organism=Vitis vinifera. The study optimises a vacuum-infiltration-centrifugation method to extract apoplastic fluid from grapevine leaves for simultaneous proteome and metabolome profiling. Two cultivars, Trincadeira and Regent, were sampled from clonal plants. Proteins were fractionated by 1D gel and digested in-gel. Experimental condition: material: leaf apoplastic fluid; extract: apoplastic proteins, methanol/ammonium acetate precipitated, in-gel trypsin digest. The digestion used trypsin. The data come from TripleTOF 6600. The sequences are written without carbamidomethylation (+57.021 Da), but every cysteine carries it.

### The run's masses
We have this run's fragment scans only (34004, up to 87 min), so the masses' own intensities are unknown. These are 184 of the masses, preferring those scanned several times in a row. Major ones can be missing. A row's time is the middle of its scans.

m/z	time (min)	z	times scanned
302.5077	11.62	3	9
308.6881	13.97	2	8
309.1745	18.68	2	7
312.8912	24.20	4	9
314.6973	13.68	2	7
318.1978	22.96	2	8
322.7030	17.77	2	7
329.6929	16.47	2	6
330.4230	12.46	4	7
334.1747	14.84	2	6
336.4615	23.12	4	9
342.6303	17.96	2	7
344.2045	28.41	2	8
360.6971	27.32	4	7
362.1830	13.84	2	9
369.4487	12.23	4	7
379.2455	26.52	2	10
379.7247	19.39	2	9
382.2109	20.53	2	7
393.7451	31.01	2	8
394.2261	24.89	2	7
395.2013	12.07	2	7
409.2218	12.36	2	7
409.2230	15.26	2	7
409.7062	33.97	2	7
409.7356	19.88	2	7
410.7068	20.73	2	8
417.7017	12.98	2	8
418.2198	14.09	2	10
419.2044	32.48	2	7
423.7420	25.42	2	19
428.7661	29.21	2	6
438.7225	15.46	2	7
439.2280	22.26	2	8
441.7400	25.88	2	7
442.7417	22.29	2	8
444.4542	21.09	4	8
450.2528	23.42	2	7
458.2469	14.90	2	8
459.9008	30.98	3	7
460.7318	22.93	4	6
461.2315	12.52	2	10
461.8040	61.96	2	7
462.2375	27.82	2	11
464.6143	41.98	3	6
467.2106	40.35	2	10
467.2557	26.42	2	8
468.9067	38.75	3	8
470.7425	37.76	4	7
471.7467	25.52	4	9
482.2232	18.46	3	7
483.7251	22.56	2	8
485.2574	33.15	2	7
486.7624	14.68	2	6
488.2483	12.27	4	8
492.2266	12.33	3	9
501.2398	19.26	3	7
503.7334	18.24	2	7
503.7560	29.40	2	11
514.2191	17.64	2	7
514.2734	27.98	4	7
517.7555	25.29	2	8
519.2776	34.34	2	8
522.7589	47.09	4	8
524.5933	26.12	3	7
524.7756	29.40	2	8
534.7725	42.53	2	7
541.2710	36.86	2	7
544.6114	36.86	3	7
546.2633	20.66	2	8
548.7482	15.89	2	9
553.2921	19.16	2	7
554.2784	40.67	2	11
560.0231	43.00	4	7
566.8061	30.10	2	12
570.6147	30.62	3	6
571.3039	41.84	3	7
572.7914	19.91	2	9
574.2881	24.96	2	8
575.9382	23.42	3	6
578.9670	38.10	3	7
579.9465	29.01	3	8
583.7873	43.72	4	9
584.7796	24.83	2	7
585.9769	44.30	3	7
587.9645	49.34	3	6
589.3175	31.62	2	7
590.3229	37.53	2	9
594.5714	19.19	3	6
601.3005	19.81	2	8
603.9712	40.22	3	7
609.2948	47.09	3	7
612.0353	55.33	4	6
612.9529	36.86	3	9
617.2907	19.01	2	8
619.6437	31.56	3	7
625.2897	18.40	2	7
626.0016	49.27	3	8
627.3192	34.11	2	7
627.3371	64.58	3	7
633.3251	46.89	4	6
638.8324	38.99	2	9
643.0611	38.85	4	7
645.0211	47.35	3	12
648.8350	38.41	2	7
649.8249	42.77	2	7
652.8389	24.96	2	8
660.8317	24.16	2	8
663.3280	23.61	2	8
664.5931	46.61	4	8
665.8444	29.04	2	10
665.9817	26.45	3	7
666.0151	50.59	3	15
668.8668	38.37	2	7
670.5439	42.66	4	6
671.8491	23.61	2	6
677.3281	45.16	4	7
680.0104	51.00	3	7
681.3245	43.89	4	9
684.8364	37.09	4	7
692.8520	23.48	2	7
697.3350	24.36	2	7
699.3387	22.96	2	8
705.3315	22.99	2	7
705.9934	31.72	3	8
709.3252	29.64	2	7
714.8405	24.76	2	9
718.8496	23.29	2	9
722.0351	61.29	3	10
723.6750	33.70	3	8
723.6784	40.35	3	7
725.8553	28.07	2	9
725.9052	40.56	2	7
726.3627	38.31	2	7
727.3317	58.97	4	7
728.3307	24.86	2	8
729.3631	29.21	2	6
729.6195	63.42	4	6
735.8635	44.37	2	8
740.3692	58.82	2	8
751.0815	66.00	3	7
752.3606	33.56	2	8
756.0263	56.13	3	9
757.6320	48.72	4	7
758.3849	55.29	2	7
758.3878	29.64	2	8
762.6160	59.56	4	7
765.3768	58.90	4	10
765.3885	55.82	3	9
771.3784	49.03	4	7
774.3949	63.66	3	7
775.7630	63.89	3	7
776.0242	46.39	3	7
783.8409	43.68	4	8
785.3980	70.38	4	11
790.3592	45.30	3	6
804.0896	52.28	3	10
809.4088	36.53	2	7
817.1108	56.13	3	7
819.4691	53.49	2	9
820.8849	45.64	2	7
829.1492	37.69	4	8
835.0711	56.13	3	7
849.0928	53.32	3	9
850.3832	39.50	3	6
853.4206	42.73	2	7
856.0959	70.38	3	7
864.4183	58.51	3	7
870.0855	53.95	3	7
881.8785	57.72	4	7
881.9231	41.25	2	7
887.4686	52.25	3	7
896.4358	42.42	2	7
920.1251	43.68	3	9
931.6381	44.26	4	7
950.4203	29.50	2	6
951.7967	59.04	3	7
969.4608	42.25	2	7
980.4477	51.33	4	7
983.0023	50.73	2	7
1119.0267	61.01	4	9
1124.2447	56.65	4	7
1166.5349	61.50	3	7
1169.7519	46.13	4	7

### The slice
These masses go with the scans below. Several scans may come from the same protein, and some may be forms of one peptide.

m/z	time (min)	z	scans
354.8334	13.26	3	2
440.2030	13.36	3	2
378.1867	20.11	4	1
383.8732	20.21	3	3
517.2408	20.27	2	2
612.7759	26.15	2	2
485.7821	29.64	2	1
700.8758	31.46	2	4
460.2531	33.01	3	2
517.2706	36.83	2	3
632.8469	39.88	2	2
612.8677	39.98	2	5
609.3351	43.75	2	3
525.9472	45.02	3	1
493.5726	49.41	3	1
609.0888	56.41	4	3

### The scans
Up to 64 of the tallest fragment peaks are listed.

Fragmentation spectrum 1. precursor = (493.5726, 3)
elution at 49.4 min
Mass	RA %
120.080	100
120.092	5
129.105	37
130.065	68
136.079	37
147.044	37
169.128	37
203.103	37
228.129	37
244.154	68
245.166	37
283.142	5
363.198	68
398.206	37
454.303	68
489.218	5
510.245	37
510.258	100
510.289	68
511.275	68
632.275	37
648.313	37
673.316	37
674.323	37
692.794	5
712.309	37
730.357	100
Top hit: INAYWTGYFTSR (very likely)
From: Alpha-mannosidase (VitviT2T_025595, A0ABY9DJC9)
Fragment annotation: {"imm. F": 120.08, "b2": 228.13, "y3": 363.20, "y4": 510.26, "b5": 648.31, "y5": 673.32, "y11-H2O++": 674.32, "y6-H2O": 712.31, "y6": 730.36}

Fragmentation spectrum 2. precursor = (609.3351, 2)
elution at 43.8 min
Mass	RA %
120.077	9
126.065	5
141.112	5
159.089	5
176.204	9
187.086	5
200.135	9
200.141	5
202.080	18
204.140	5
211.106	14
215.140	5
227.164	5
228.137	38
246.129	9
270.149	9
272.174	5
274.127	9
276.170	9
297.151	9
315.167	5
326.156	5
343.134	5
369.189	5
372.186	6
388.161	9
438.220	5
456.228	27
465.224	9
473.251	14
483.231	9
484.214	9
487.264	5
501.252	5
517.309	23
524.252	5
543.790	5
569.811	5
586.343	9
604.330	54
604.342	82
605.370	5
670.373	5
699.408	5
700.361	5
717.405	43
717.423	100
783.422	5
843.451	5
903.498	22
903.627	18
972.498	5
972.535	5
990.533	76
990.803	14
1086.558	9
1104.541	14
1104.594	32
Top hit: INSWISQITR (near certain)
From: Alpha-mannosidase (VitviT2T_025595, A0ABY9DJC9)
Fragment annotation: {"a2": 200.14, "int NS": 202.08, "b2-NH3": 211.11, "int IT": 215.14, "b2": 228.14, "y2": 276.17, "b3-H2O": 297.15, "b3": 315.17, "int NSW": 388.16, "a4": 473.25, "b4-H2O": 483.23, "b4-NH3": 484.21, "y8-NH3++": 487.26, "b4": 501.25, "y4": 517.31, "y9-H2O++": 543.79, "y5-H2O": 586.34, "y5": 604.34, "y6-H2O": 699.41, "y6": 717.42, "y7": 903.50, "y8-H2O": 972.54, "y8": 990.53, "y9-H2O": 1086.56, "y9": 1104.59}

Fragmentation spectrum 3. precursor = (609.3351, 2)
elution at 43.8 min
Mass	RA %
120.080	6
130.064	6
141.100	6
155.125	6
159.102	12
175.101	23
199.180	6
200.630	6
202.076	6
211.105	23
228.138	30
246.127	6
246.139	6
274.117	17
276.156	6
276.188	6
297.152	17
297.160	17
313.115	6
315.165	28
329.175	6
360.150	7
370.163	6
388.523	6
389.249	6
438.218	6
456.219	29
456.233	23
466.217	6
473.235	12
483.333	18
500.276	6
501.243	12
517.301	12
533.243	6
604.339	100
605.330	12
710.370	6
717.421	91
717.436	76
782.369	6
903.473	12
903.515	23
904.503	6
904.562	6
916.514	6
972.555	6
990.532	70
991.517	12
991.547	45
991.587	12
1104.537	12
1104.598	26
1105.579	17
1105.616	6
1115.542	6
The same precursor as scan 2 and at about the same time. Shared peaks include scan 2's b3, b4, y4, y5, y6 and y8.
Top hit: INSWISQITR (near certain)
From: Alpha-mannosidase (VitviT2T_025595, A0ABY9DJC9)
Fragment annotation: {"b2-NH3": 211.11, "int SW-CO": 246.13, "int SW": 274.12, "b3-H2O": 297.15, "b3": 315.17, "int ISQ": 329.18, "y3": 389.25, "y4-NH3": 500.28, "b4": 501.24, "y4": 517.30, "y5": 604.34, "y6": 717.42, "y8": 990.53, "y8 M+1": 991.55}

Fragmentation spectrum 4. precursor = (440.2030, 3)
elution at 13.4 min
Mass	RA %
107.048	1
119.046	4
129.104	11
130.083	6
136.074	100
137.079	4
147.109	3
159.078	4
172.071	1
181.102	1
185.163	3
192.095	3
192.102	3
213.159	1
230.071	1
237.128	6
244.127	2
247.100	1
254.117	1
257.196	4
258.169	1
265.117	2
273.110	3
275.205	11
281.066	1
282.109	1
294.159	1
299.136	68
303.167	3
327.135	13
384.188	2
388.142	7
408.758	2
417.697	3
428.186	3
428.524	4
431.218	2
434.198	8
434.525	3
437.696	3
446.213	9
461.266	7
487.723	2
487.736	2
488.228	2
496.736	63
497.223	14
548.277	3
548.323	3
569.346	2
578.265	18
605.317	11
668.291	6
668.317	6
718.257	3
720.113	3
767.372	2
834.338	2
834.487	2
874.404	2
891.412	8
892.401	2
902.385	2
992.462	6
Top hit: YYTGNDGSADKK (near certain)
From: Alpha-mannosidase (VitviT2T_025595, A0ABY9DJC9)
Fragment annotation: {"y1-H2O": 129.10, "y1-NH3": 130.08, "imm. Y": 136.07, "imm. Y M+1": 137.08, "y1": 147.11, "int TG": 159.08, "int GN": 172.07, "int DK": 244.13, "y2-H2O": 257.20, "int YT": 265.12, "y2": 275.21, "y6-H2O++": 294.16, "a2": 299.14, "y6++": 303.17, "b2": 327.14, "int TGND": 388.14, "y8++": 417.70, "b3": 428.19, "p-H2O+++": 434.20, "p-NH3+++": 434.53, "y9-NH3++": 437.70, "y9++": 446.21, "y4": 461.27, "y10-H2O++": 487.74, "y10-NH3++": 488.23, "y10++": 496.74, "y5": 548.32, "y11++": 578.27, "y6": 605.32, "y9-NH3": 874.40, "y9": 891.41, "y9 M+1": 892.40, "y10": 992.46}

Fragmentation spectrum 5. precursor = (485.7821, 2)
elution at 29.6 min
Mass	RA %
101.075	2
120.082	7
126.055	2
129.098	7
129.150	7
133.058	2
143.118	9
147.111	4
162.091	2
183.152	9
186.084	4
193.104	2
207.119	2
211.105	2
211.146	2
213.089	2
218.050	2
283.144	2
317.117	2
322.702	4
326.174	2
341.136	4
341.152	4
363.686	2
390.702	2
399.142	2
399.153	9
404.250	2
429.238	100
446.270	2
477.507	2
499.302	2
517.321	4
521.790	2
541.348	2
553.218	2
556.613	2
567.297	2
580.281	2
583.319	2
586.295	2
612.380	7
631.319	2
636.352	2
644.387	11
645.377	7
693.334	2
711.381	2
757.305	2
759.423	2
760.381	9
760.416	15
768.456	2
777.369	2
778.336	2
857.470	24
Top hit: IPDQIGSLK (near certain)
From: Leucine-rich repeat-containing N-terminal plant-type domain-containing protein (VitviT2T_016159, A0ABY9CS95)
Fragment annotation: {"y1": 147.11, "a2": 183.15, "b2": 211.15, "int PD": 213.09, "b3": 326.17, "y4": 404.25, "y8++": 429.24, "y5": 517.32, "b5": 567.30, "y6": 645.38, "b7-H2O": 693.33, "b7": 711.38, "y7": 760.42, "y8": 857.47}

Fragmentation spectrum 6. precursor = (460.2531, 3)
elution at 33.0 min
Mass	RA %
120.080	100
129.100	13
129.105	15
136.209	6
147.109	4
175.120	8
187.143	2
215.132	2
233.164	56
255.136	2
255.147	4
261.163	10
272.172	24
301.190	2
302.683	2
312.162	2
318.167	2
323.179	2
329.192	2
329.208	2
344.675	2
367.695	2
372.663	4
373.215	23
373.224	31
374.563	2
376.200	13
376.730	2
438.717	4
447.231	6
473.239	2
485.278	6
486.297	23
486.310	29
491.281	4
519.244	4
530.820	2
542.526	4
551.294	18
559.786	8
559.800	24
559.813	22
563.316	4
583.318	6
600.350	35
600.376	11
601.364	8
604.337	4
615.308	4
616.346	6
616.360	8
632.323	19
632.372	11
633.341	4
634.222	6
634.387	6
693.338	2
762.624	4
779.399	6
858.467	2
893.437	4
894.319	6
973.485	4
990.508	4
Top hit: FIKNEFNLTPR (near certain)
From: Alpha-mannosidase (VitviT2T_025595, A0ABY9DJC9)
Fragment annotation: {"imm. F": 120.08, "y1": 175.12, "a2": 233.16, "y2-NH3": 255.15, "b2": 261.16, "y2": 272.17, "y3": 373.22, "y7++": 438.72, "b7++": 447.23, "b4-H2O": 485.28, "y4": 486.30, "y9-NH3++": 551.29, "y9++": 559.80, "y5-NH3": 583.32, "y5": 600.35, "b5-NH3": 615.31, "y10++": 616.35, "b5": 632.32, "b6": 779.40, "y7-H2O": 858.47, "b7": 893.44, "y8-NH3": 973.49, "y8": 990.51}

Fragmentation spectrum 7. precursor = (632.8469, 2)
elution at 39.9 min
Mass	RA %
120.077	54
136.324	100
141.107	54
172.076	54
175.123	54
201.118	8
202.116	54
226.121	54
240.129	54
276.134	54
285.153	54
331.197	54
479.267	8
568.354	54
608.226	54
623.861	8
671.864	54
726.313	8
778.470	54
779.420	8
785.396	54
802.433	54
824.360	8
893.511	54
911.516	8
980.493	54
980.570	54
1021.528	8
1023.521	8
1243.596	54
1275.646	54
Top hit: NGLSDPLPGGLPK (very likely)
From: Leucine-rich repeat-containing N-terminal plant-type domain-containing protein (VitviT2T_016159, A0ABY9CS95)
Fragment annotation: {"b2": 172.08, "b3": 285.15, "y6": 568.35, "p-H2O++": 623.86, "y8": 778.47, "y9": 893.51, "y10": 980.57, "b11": 1021.53}

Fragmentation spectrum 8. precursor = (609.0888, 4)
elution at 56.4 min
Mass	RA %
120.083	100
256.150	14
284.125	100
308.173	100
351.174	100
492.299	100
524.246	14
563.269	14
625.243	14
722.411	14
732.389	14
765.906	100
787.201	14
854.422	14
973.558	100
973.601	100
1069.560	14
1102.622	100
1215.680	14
Top hit: IAGHIPNSISDLIELEKLDISR (very likely)
From: Leucine-rich repeat-containing N-terminal plant-type domain-containing protein (VitviT2T_016159, A0ABY9CS95)
Fragment annotation: {"int GHI": 308.17, "b5": 492.30, "y12++": 722.41, "y13++": 765.91, "y8": 973.56, "y9": 1102.62, "y10": 1215.68}

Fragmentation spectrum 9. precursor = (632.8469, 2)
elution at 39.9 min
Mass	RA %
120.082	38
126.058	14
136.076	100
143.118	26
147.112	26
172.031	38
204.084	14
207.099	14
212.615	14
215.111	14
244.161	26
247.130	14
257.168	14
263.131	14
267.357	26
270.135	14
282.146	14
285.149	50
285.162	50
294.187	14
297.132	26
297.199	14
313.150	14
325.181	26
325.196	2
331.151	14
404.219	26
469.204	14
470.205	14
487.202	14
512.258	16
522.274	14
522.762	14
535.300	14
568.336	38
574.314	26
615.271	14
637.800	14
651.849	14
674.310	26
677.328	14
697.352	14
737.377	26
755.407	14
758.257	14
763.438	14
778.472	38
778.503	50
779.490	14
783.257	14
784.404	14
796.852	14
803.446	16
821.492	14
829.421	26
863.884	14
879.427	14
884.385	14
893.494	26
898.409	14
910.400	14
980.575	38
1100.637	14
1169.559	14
Top hit: NGLSDPLPGGLPK (very likely)
From: Leucine-rich repeat-containing N-terminal plant-type domain-containing protein (VitviT2T_016159, A0ABY9CS95)
Fragment annotation: {"y1": 147.11, "y2": 244.16, "a3": 257.17, "b3": 285.16, "int LPGG": 325.18, "b5-H2O": 469.20, "b5": 487.20, "y6": 568.34, "b7": 697.35, "y8": 778.47, "y9": 893.49}

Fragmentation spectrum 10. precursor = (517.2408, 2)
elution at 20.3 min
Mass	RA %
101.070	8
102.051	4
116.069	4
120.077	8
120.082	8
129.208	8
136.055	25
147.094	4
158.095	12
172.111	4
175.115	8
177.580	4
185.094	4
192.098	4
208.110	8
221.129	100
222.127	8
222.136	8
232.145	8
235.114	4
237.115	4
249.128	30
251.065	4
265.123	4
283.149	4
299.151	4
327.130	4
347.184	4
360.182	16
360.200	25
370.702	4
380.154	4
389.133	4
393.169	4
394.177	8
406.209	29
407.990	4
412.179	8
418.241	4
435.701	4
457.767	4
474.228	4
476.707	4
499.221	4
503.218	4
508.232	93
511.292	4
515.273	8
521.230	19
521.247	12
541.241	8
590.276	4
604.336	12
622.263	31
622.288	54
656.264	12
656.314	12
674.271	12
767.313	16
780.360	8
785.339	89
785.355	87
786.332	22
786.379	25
Top hit: TFYTDSSGR (very likely)
From: Alpha-mannosidase (VitviT2T_025595, A0ABY9DJC9)
Fragment annotation: {"imm. F": 120.08, "y1-NH3": 158.10, "y1": 175.12, "a2": 221.13, "a2 M+1": 222.14, "y2": 232.15, "b2": 249.13, "int YT": 265.12, "y7++": 393.17, "b3-H2O": 394.18, "y4": 406.21, "b3": 412.18, "y5-H2O": 503.22, "p-H2O++": 508.23, "y5": 521.23, "y6": 622.29, "y7-H2O": 767.31, "y7": 785.34, "y7 M+1": 786.33}

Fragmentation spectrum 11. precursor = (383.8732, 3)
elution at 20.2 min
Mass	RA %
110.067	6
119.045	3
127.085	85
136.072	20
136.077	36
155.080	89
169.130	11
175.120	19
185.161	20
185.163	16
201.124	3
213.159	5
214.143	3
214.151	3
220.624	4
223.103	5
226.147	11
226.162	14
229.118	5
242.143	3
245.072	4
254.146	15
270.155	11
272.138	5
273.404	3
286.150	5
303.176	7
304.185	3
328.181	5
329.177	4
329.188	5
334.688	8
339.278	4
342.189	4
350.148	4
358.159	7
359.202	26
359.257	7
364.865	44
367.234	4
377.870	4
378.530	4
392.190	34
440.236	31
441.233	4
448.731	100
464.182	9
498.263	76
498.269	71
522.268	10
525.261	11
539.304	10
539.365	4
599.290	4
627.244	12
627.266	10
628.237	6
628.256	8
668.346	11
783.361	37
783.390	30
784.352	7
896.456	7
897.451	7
Top hit: GPVLDEVHQR (near certain)
From: Alpha-mannosidase (VitviT2T_025595, A0ABY9DJC9)
Fragment annotation: {"a2": 127.09, "b2": 155.08, "y1": 175.12, "int VL-CO": 185.16, "int LD-CO": 201.12, "int VL": 213.16, "y3++": 220.62, "int LD": 229.12, "int DE": 245.07, "b3": 254.15, "y4++": 270.16, "y2-NH3": 286.15, "y2": 303.18, "y2 M+1": 304.19, "int VLD": 328.18, "int LDE": 358.16, "y9+++": 364.87, "b4": 367.23, "p-H2O+++": 377.87, "y6++": 392.19, "y3": 440.24, "y3 M+1": 441.23, "y7++": 448.73, "y8++": 498.27, "y4-NH3": 522.27, "y4": 539.30, "y5": 668.35, "y6": 783.36, "y6 M+1": 784.35, "y7": 896.46, "y7 M+1": 897.45}

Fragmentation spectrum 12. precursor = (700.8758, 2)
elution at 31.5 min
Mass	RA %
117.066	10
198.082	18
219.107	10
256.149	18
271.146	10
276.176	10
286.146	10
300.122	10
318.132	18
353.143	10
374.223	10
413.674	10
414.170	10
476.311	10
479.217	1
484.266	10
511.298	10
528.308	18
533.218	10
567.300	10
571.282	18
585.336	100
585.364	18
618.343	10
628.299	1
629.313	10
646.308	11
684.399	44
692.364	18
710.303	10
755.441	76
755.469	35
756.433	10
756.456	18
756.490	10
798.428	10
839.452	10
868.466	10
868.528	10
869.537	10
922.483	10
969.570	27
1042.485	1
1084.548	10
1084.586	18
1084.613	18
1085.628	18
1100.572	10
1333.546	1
Top hit: GSATDTIAVGPGNLK (near certain)
From: Alpha-mannosidase (VitviT2T_025595, A0ABY9DJC9)
Fragment annotation: {"a2": 117.07, "b3-H2O": 198.08, "int TDT-H2O": 300.12, "int TDT": 318.13, "b5-H2O": 414.17, "y5-NH3": 511.30, "y5": 528.31, "b6": 533.22, "y6": 585.34, "b7-H2O": 628.30, "b7": 646.31, "y7": 684.40, "p-NH3++": 692.36, "y8": 755.44, "y8 M+1": 756.43, "y8 M+1": 756.46, "y9": 868.53, "y9 M+1": 869.54, "y10": 969.57, "y11": 1084.59}

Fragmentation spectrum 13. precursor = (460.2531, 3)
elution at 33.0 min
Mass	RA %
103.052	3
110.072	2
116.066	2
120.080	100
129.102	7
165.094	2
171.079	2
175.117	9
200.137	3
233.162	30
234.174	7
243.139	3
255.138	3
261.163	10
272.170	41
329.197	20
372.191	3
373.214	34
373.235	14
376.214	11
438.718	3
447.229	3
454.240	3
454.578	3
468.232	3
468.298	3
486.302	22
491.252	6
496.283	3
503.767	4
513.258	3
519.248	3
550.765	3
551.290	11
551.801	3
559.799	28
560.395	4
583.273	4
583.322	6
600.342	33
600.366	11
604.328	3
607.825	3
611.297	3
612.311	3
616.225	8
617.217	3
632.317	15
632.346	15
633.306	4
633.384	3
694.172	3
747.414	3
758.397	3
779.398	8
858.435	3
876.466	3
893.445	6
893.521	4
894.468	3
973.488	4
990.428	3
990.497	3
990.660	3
The same precursor as scan 6 and at about the same time. The peaks in common include scan 6's y1, y2, y3, y4, y5, y7++, y8 and y9++.
Top hit: FIKNEFNLTPR (near certain)
From: Alpha-mannosidase (VitviT2T_025595, A0ABY9DJC9)
Fragment annotation: {"imm. F": 120.08, "y1": 175.12, "a2": 233.16, "int KN": 243.14, "y2-NH3": 255.14, "b2": 261.16, "y2": 272.17, "int KNE": 372.19, "y3": 373.21, "y7++": 438.72, "b7++": 447.23, "p-H2O+++": 454.24, "p-NH3+++": 454.58, "y4-H2O": 468.30, "y4": 486.30, "b8++": 503.77, "int KNEF": 519.25, "y9-NH3++": 551.29, "y9-NH3++ M+1": 551.80, "y9++": 559.80, "y5-NH3": 583.32, "y5": 600.34, "y10-NH3++": 607.83, "b5": 632.35, "y6": 747.41, "b6": 779.40, "y7-H2O": 858.44, "y7": 876.47, "b7": 893.45, "y8-NH3": 973.49, "y8": 990.50}

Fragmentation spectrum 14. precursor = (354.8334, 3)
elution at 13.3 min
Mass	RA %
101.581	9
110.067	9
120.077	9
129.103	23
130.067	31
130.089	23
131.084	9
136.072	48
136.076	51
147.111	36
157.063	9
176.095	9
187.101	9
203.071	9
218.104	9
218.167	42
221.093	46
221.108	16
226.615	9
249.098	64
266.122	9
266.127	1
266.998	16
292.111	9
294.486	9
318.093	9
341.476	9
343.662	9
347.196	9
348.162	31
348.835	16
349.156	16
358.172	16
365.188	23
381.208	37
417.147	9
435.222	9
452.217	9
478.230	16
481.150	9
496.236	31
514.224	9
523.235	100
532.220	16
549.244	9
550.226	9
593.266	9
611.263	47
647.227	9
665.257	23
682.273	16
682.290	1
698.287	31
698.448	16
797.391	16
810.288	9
Top hit: QHVSDDYAK (near certain)
From: Alpha-mannosidase (VitviT2T_025595, A0ABY9DJC9)
Fragment annotation: {"y1-H2O": 129.10, "y1-NH3": 130.09, "imm. Y": 136.08, "y1": 147.11, "b4-NH3++": 218.10, "b4++": 226.62, "b2-NH3": 249.10, "b2": 266.13, "int SDD": 318.09, "b3-NH3": 348.16, "p-H2O+++": 348.84, "p-NH3+++": 349.16, "b3": 365.19, "y3": 381.21, "b4": 452.22, "y4-H2O": 478.23, "int SDDY": 481.15, "y4": 496.24, "b5-H2O": 549.24, "b5-NH3": 550.23, "y5-H2O": 593.27, "y5": 611.26, "b6-NH3": 665.26, "b6": 682.27, "y6": 698.29}

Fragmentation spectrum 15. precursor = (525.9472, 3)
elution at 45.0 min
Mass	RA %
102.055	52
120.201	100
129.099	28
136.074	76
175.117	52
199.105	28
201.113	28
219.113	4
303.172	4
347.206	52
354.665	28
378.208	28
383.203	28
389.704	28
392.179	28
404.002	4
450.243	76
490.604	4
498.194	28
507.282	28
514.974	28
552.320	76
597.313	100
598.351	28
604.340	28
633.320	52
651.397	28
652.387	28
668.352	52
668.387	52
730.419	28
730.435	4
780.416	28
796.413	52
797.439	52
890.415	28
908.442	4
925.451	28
Top hit: KFIYVEQAFFQR (near certain)
From: Alpha-mannosidase (VitviT2T_025595, A0ABY9DJC9)
Fragment annotation: {"imm. E": 102.06, "imm. Y": 136.07, "y1": 175.12, "int AF": 219.11, "y2": 303.17, "int YVE": 392.18, "y3": 450.24, "b4": 552.32, "y4": 597.31, "b5": 651.40, "y5": 668.35, "b6": 780.42, "y6": 796.41, "y7-NH3": 908.44, "y7": 925.45}

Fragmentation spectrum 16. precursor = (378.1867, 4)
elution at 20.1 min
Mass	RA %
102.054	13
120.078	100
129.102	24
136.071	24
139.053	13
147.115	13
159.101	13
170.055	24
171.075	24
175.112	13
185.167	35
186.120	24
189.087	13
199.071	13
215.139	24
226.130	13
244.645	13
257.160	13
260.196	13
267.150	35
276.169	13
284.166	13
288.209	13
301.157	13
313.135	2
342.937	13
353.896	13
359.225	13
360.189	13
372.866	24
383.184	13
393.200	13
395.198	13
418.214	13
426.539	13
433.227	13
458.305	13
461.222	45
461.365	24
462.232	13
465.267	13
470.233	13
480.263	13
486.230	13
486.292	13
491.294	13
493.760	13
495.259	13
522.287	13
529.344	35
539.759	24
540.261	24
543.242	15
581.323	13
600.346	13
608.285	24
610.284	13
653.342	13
Top hit: unidentified

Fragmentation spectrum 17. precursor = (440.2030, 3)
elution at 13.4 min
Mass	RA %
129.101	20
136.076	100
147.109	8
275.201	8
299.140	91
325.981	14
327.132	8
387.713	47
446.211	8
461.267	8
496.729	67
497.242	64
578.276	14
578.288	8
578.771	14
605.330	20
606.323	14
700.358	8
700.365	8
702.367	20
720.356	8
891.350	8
Same precursor as scan 4 and at about the same time. Recurring here: scan 4's b2, y1, y2, y4, y6, y9++, y10++ and y11++.
Top hit: YYTGNDGSADKK (near certain)
From: Alpha-mannosidase (VitviT2T_025595, A0ABY9DJC9)
Fragment annotation: {"y1-H2O": 129.10, "imm. Y": 136.08, "y1": 147.11, "y2": 275.20, "a2": 299.14, "b2": 327.13, "y9++": 446.21, "y4": 461.27, "y10++": 496.73, "y11++": 578.28, "y11++ M+1": 578.77, "y6": 605.33, "y6 M+1": 606.32, "y7-H2O": 702.37, "y7": 720.36}

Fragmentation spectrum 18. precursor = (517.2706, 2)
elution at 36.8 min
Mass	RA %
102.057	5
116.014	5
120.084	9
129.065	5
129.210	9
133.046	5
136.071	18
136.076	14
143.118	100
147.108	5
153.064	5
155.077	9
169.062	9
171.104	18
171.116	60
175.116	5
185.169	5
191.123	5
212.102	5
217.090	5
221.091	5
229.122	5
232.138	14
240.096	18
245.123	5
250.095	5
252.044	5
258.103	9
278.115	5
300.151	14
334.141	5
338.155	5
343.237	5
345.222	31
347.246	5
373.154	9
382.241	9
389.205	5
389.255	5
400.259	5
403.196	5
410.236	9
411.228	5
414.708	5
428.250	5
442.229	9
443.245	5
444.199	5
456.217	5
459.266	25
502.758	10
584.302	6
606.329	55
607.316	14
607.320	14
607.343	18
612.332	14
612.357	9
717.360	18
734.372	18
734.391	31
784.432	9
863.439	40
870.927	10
Top hit: GLEQFNLGR (very likely)
From: Leucine-rich repeat-containing N-terminal plant-type domain-containing protein (VitviT2T_016159, A0ABY9CS95)
Fragment annotation: {"imm. E": 102.06, "a2": 143.12, "b2": 171.12, "y1": 175.12, "y2": 232.14, "int EQ-H2O": 240.10, "int EQ": 258.10, "b3": 300.15, "y3": 345.22, "y4-NH3": 442.23, "y4": 459.27, "y5": 606.33, "y5 M+1": 607.34, "y6-NH3": 717.36, "y6": 734.39, "y7": 863.44}

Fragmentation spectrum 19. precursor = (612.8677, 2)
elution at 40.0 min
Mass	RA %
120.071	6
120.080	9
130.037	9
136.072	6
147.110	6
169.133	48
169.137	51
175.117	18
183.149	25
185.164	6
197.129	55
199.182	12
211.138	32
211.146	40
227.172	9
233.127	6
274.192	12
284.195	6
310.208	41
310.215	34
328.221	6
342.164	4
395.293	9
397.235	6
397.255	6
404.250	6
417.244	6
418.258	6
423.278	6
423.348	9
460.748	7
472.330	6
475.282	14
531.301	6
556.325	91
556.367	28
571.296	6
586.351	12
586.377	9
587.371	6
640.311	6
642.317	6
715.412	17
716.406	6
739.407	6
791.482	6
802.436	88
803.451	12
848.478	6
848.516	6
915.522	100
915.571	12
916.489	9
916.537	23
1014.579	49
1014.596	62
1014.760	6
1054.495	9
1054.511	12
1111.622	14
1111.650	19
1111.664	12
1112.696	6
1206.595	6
Top hit: IPVLSENVVVR (near certain)
From: Alpha-mannosidase (VitviT2T_025595, A0ABY9DJC9)
Fragment annotation: {"int PV-CO": 169.13, "y1": 175.12, "a2": 183.15, "int PV": 197.13, "b2": 211.15, "y2": 274.19, "b3": 310.22, "y4": 472.33, "y10++": 556.33, "y5": 586.38, "y5 M+1": 587.37, "y6": 715.41, "y6 M+1": 716.41, "y7": 802.44, "y7 M+1": 803.45, "y8": 915.52, "y8 M+1": 916.54, "y9": 1014.60, "y10": 1111.65}

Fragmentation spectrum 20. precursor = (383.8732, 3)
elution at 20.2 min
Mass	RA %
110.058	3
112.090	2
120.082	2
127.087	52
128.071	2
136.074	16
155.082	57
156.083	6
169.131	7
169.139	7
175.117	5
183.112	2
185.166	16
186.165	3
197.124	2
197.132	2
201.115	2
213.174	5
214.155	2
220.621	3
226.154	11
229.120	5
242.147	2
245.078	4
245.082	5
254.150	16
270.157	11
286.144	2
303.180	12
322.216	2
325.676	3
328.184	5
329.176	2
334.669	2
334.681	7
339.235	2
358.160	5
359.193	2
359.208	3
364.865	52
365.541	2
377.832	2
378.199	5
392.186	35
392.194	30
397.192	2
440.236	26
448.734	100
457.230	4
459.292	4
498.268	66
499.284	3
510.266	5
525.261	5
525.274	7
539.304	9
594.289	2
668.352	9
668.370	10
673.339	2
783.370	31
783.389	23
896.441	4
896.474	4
The same precursor as scan 11 and at about the same time. Recurring here: scan 11's y4++, y5, y6, y6++, y7, y7++, y8++ and y9+++.
Top hit: GPVLDEVHQR (near certain)
From: Alpha-mannosidase (VitviT2T_025595, A0ABY9DJC9)
Fragment annotation: {"imm. R-NH3": 112.09, "a2": 127.09, "b2": 155.08, "b2 M+1": 156.08, "int PV-CO": 169.13, "y1": 175.12, "int PV": 197.13, "y3++": 220.62, "a3": 226.15, "int LD": 229.12, "int DE": 245.08, "b3": 254.15, "y4++": 270.16, "y2-NH3": 286.14, "y2": 303.18, "y5-H2O++": 325.68, "int VLD": 328.18, "y5++": 334.68, "int LDE": 358.16, "y9+++": 364.87, "p-NH3+++": 378.20, "y6++": 392.19, "y3": 440.24, "y7++": 448.73, "int VLDE": 457.23, "y8++": 498.27, "y4": 539.30, "y5": 668.35, "y6": 783.37, "y7": 896.47}

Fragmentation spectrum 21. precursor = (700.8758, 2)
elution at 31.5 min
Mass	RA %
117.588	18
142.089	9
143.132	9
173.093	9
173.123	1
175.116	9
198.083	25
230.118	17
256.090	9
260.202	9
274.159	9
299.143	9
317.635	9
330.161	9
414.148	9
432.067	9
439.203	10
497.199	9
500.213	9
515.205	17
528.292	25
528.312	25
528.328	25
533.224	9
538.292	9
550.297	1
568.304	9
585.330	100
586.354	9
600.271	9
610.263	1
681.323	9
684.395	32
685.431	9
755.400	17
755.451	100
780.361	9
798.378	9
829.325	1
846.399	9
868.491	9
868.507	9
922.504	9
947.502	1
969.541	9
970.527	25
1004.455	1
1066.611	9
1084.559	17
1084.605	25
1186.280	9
Same precursor as scan 12 and at about the same time. Shared peaks include scan 12's b6, y5, y6, y7, y8 and y11.
Top hit: GSATDTIAVGPGNLK (near certain)
From: Alpha-mannosidase (VitviT2T_025595, A0ABY9DJC9)
Fragment annotation: {"int AT": 173.09, "b3-H2O": 198.08, "y2": 260.20, "b4-H2O": 299.14, "int DTI": 330.16, "b5-H2O": 414.15, "b6-H2O": 515.21, "y5": 528.31, "b6": 533.22, "y6-NH3": 568.30, "y6": 585.33, "y7": 684.40, "y8": 755.45, "b9-H2O": 798.38, "y9": 868.51, "y10": 969.54, "y11-H2O": 1066.61, "y11": 1084.61}

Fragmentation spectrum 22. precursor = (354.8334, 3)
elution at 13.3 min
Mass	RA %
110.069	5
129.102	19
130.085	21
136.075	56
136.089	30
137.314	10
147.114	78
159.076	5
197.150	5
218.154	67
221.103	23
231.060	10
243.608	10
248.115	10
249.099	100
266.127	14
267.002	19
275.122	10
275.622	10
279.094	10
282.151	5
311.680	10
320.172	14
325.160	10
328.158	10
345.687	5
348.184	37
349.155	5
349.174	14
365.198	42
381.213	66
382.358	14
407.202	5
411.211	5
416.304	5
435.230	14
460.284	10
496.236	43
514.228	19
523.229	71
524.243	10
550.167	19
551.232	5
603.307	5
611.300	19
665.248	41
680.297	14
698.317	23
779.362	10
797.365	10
The same precursor as scan 14 and at about the same time. Recurring here: scan 14's b2, b3, y1, y3 and y4.
Top hit: QHVSDDYAK (near certain)
From: Alpha-mannosidase (VitviT2T_025595, A0ABY9DJC9)
Fragment annotation: {"imm. H": 110.07, "y1-H2O": 129.10, "y1-NH3": 130.09, "imm. Y": 136.08, "y1": 147.11, "y2": 218.15, "int DD": 231.06, "b2-H2O": 248.12, "b2-NH3": 249.10, "b2": 266.13, "b5-H2O++": 275.12, "b5-NH3++": 275.62, "p-NH3+++": 349.16, "b3": 365.20, "y3": 381.21, "y4": 496.24, "b6-NH3": 665.25, "y6-H2O": 680.30, "y6": 698.32, "y7-H2O": 779.36, "y7": 797.37}

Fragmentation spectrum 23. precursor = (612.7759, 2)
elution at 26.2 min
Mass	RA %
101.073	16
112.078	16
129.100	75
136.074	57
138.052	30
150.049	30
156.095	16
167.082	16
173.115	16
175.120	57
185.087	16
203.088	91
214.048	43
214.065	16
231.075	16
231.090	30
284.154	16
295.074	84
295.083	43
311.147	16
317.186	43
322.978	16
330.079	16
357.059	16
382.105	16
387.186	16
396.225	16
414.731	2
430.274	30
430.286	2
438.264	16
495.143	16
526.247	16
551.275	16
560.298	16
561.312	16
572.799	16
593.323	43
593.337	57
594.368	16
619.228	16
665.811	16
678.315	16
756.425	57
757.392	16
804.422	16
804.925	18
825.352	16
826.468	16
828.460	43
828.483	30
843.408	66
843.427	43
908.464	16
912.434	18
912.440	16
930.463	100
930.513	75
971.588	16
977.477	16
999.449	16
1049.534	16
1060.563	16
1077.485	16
Top hit: M(+15.99)M(+15.99)SSYYLAAR (near certain)
From: Alpha-mannosidase (VitviT2T_025595, A0ABY9DJC9)
Fragment annotation: {"imm. Y": 136.07, "y1": 175.12, "b2-CH4SO": 231.08, "b2": 295.07, "y3": 317.19, "b3": 382.11, "y4": 430.27, "y5": 593.34, "y7": 843.43, "y8-H2O": 912.44, "y8": 930.46, "y9": 1077.49}

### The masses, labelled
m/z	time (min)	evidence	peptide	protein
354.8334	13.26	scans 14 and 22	QHVSDDYAK	Alpha-mannosidase (A0ABY9DJC9)
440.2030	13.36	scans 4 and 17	YYTGNDGSADKK	Alpha-mannosidase (A0ABY9DJC9)
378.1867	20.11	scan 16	not assigned	-
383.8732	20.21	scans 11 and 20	GPVLDEVHQR	Alpha-mannosidase (A0ABY9DJC9)
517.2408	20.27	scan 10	TFYTDSSGR	Alpha-mannosidase (A0ABY9DJC9)
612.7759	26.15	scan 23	M(+15.99)M(+15.99)SSYYLAAR	Alpha-mannosidase (A0ABY9DJC9)
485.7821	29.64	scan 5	IPDQIGSLK	Leucine-rich repeat-containing N-terminal plant-type domain-containing protein (A0ABY9CS95)
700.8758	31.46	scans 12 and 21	GSATDTIAVGPGNLK	Alpha-mannosidase (A0ABY9DJC9)
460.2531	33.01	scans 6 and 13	FIKNEFNLTPR	Alpha-mannosidase (A0ABY9DJC9)
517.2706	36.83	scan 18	GLEQFNLGR	Leucine-rich repeat-containing N-terminal plant-type domain-containing protein (A0ABY9CS95)
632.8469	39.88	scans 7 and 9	NGLSDPLPGGLPK	Leucine-rich repeat-containing N-terminal plant-type domain-containing protein (A0ABY9CS95)
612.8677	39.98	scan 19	IPVLSENVVVR	Alpha-mannosidase (A0ABY9DJC9)
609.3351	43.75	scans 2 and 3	INSWISQITR	Alpha-mannosidase (A0ABY9DJC9)
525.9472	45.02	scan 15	KFIYVEQAFFQR	Alpha-mannosidase (A0ABY9DJC9)
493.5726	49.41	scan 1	INAYWTGYFTSR	Alpha-mannosidase (A0ABY9DJC9)
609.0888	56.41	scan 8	IAGHIPNSISDLIELEKLDISR	Leucine-rich repeat-containing N-terminal plant-type domain-containing protein (A0ABY9CS95)

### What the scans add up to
- Scans 1, 2, 3, 4, 6, 10, 11, 12, 13, 14, 15, 17, 19, 20, 21, 22 and 23: 11 peptides of Alpha-mannosidase (VitviT2T_025595, A0ABY9DJC9). These scans cover residues 91-102, 154-164, 355-366, 375-384, 421-429, 503-513, 590-604, 634-645, 677-696 and 736-744 of its 1009 residues.
- Scans 5, 7, 8, 9 and 18: 4 peptides of Leucine-rich repeat-containing N-terminal plant-type domain-containing protein (VitviT2T_016159, A0ABY9CS95). These scans cover residues 196-204, 283-291, 325-337 and 494-515 of its 603 residues.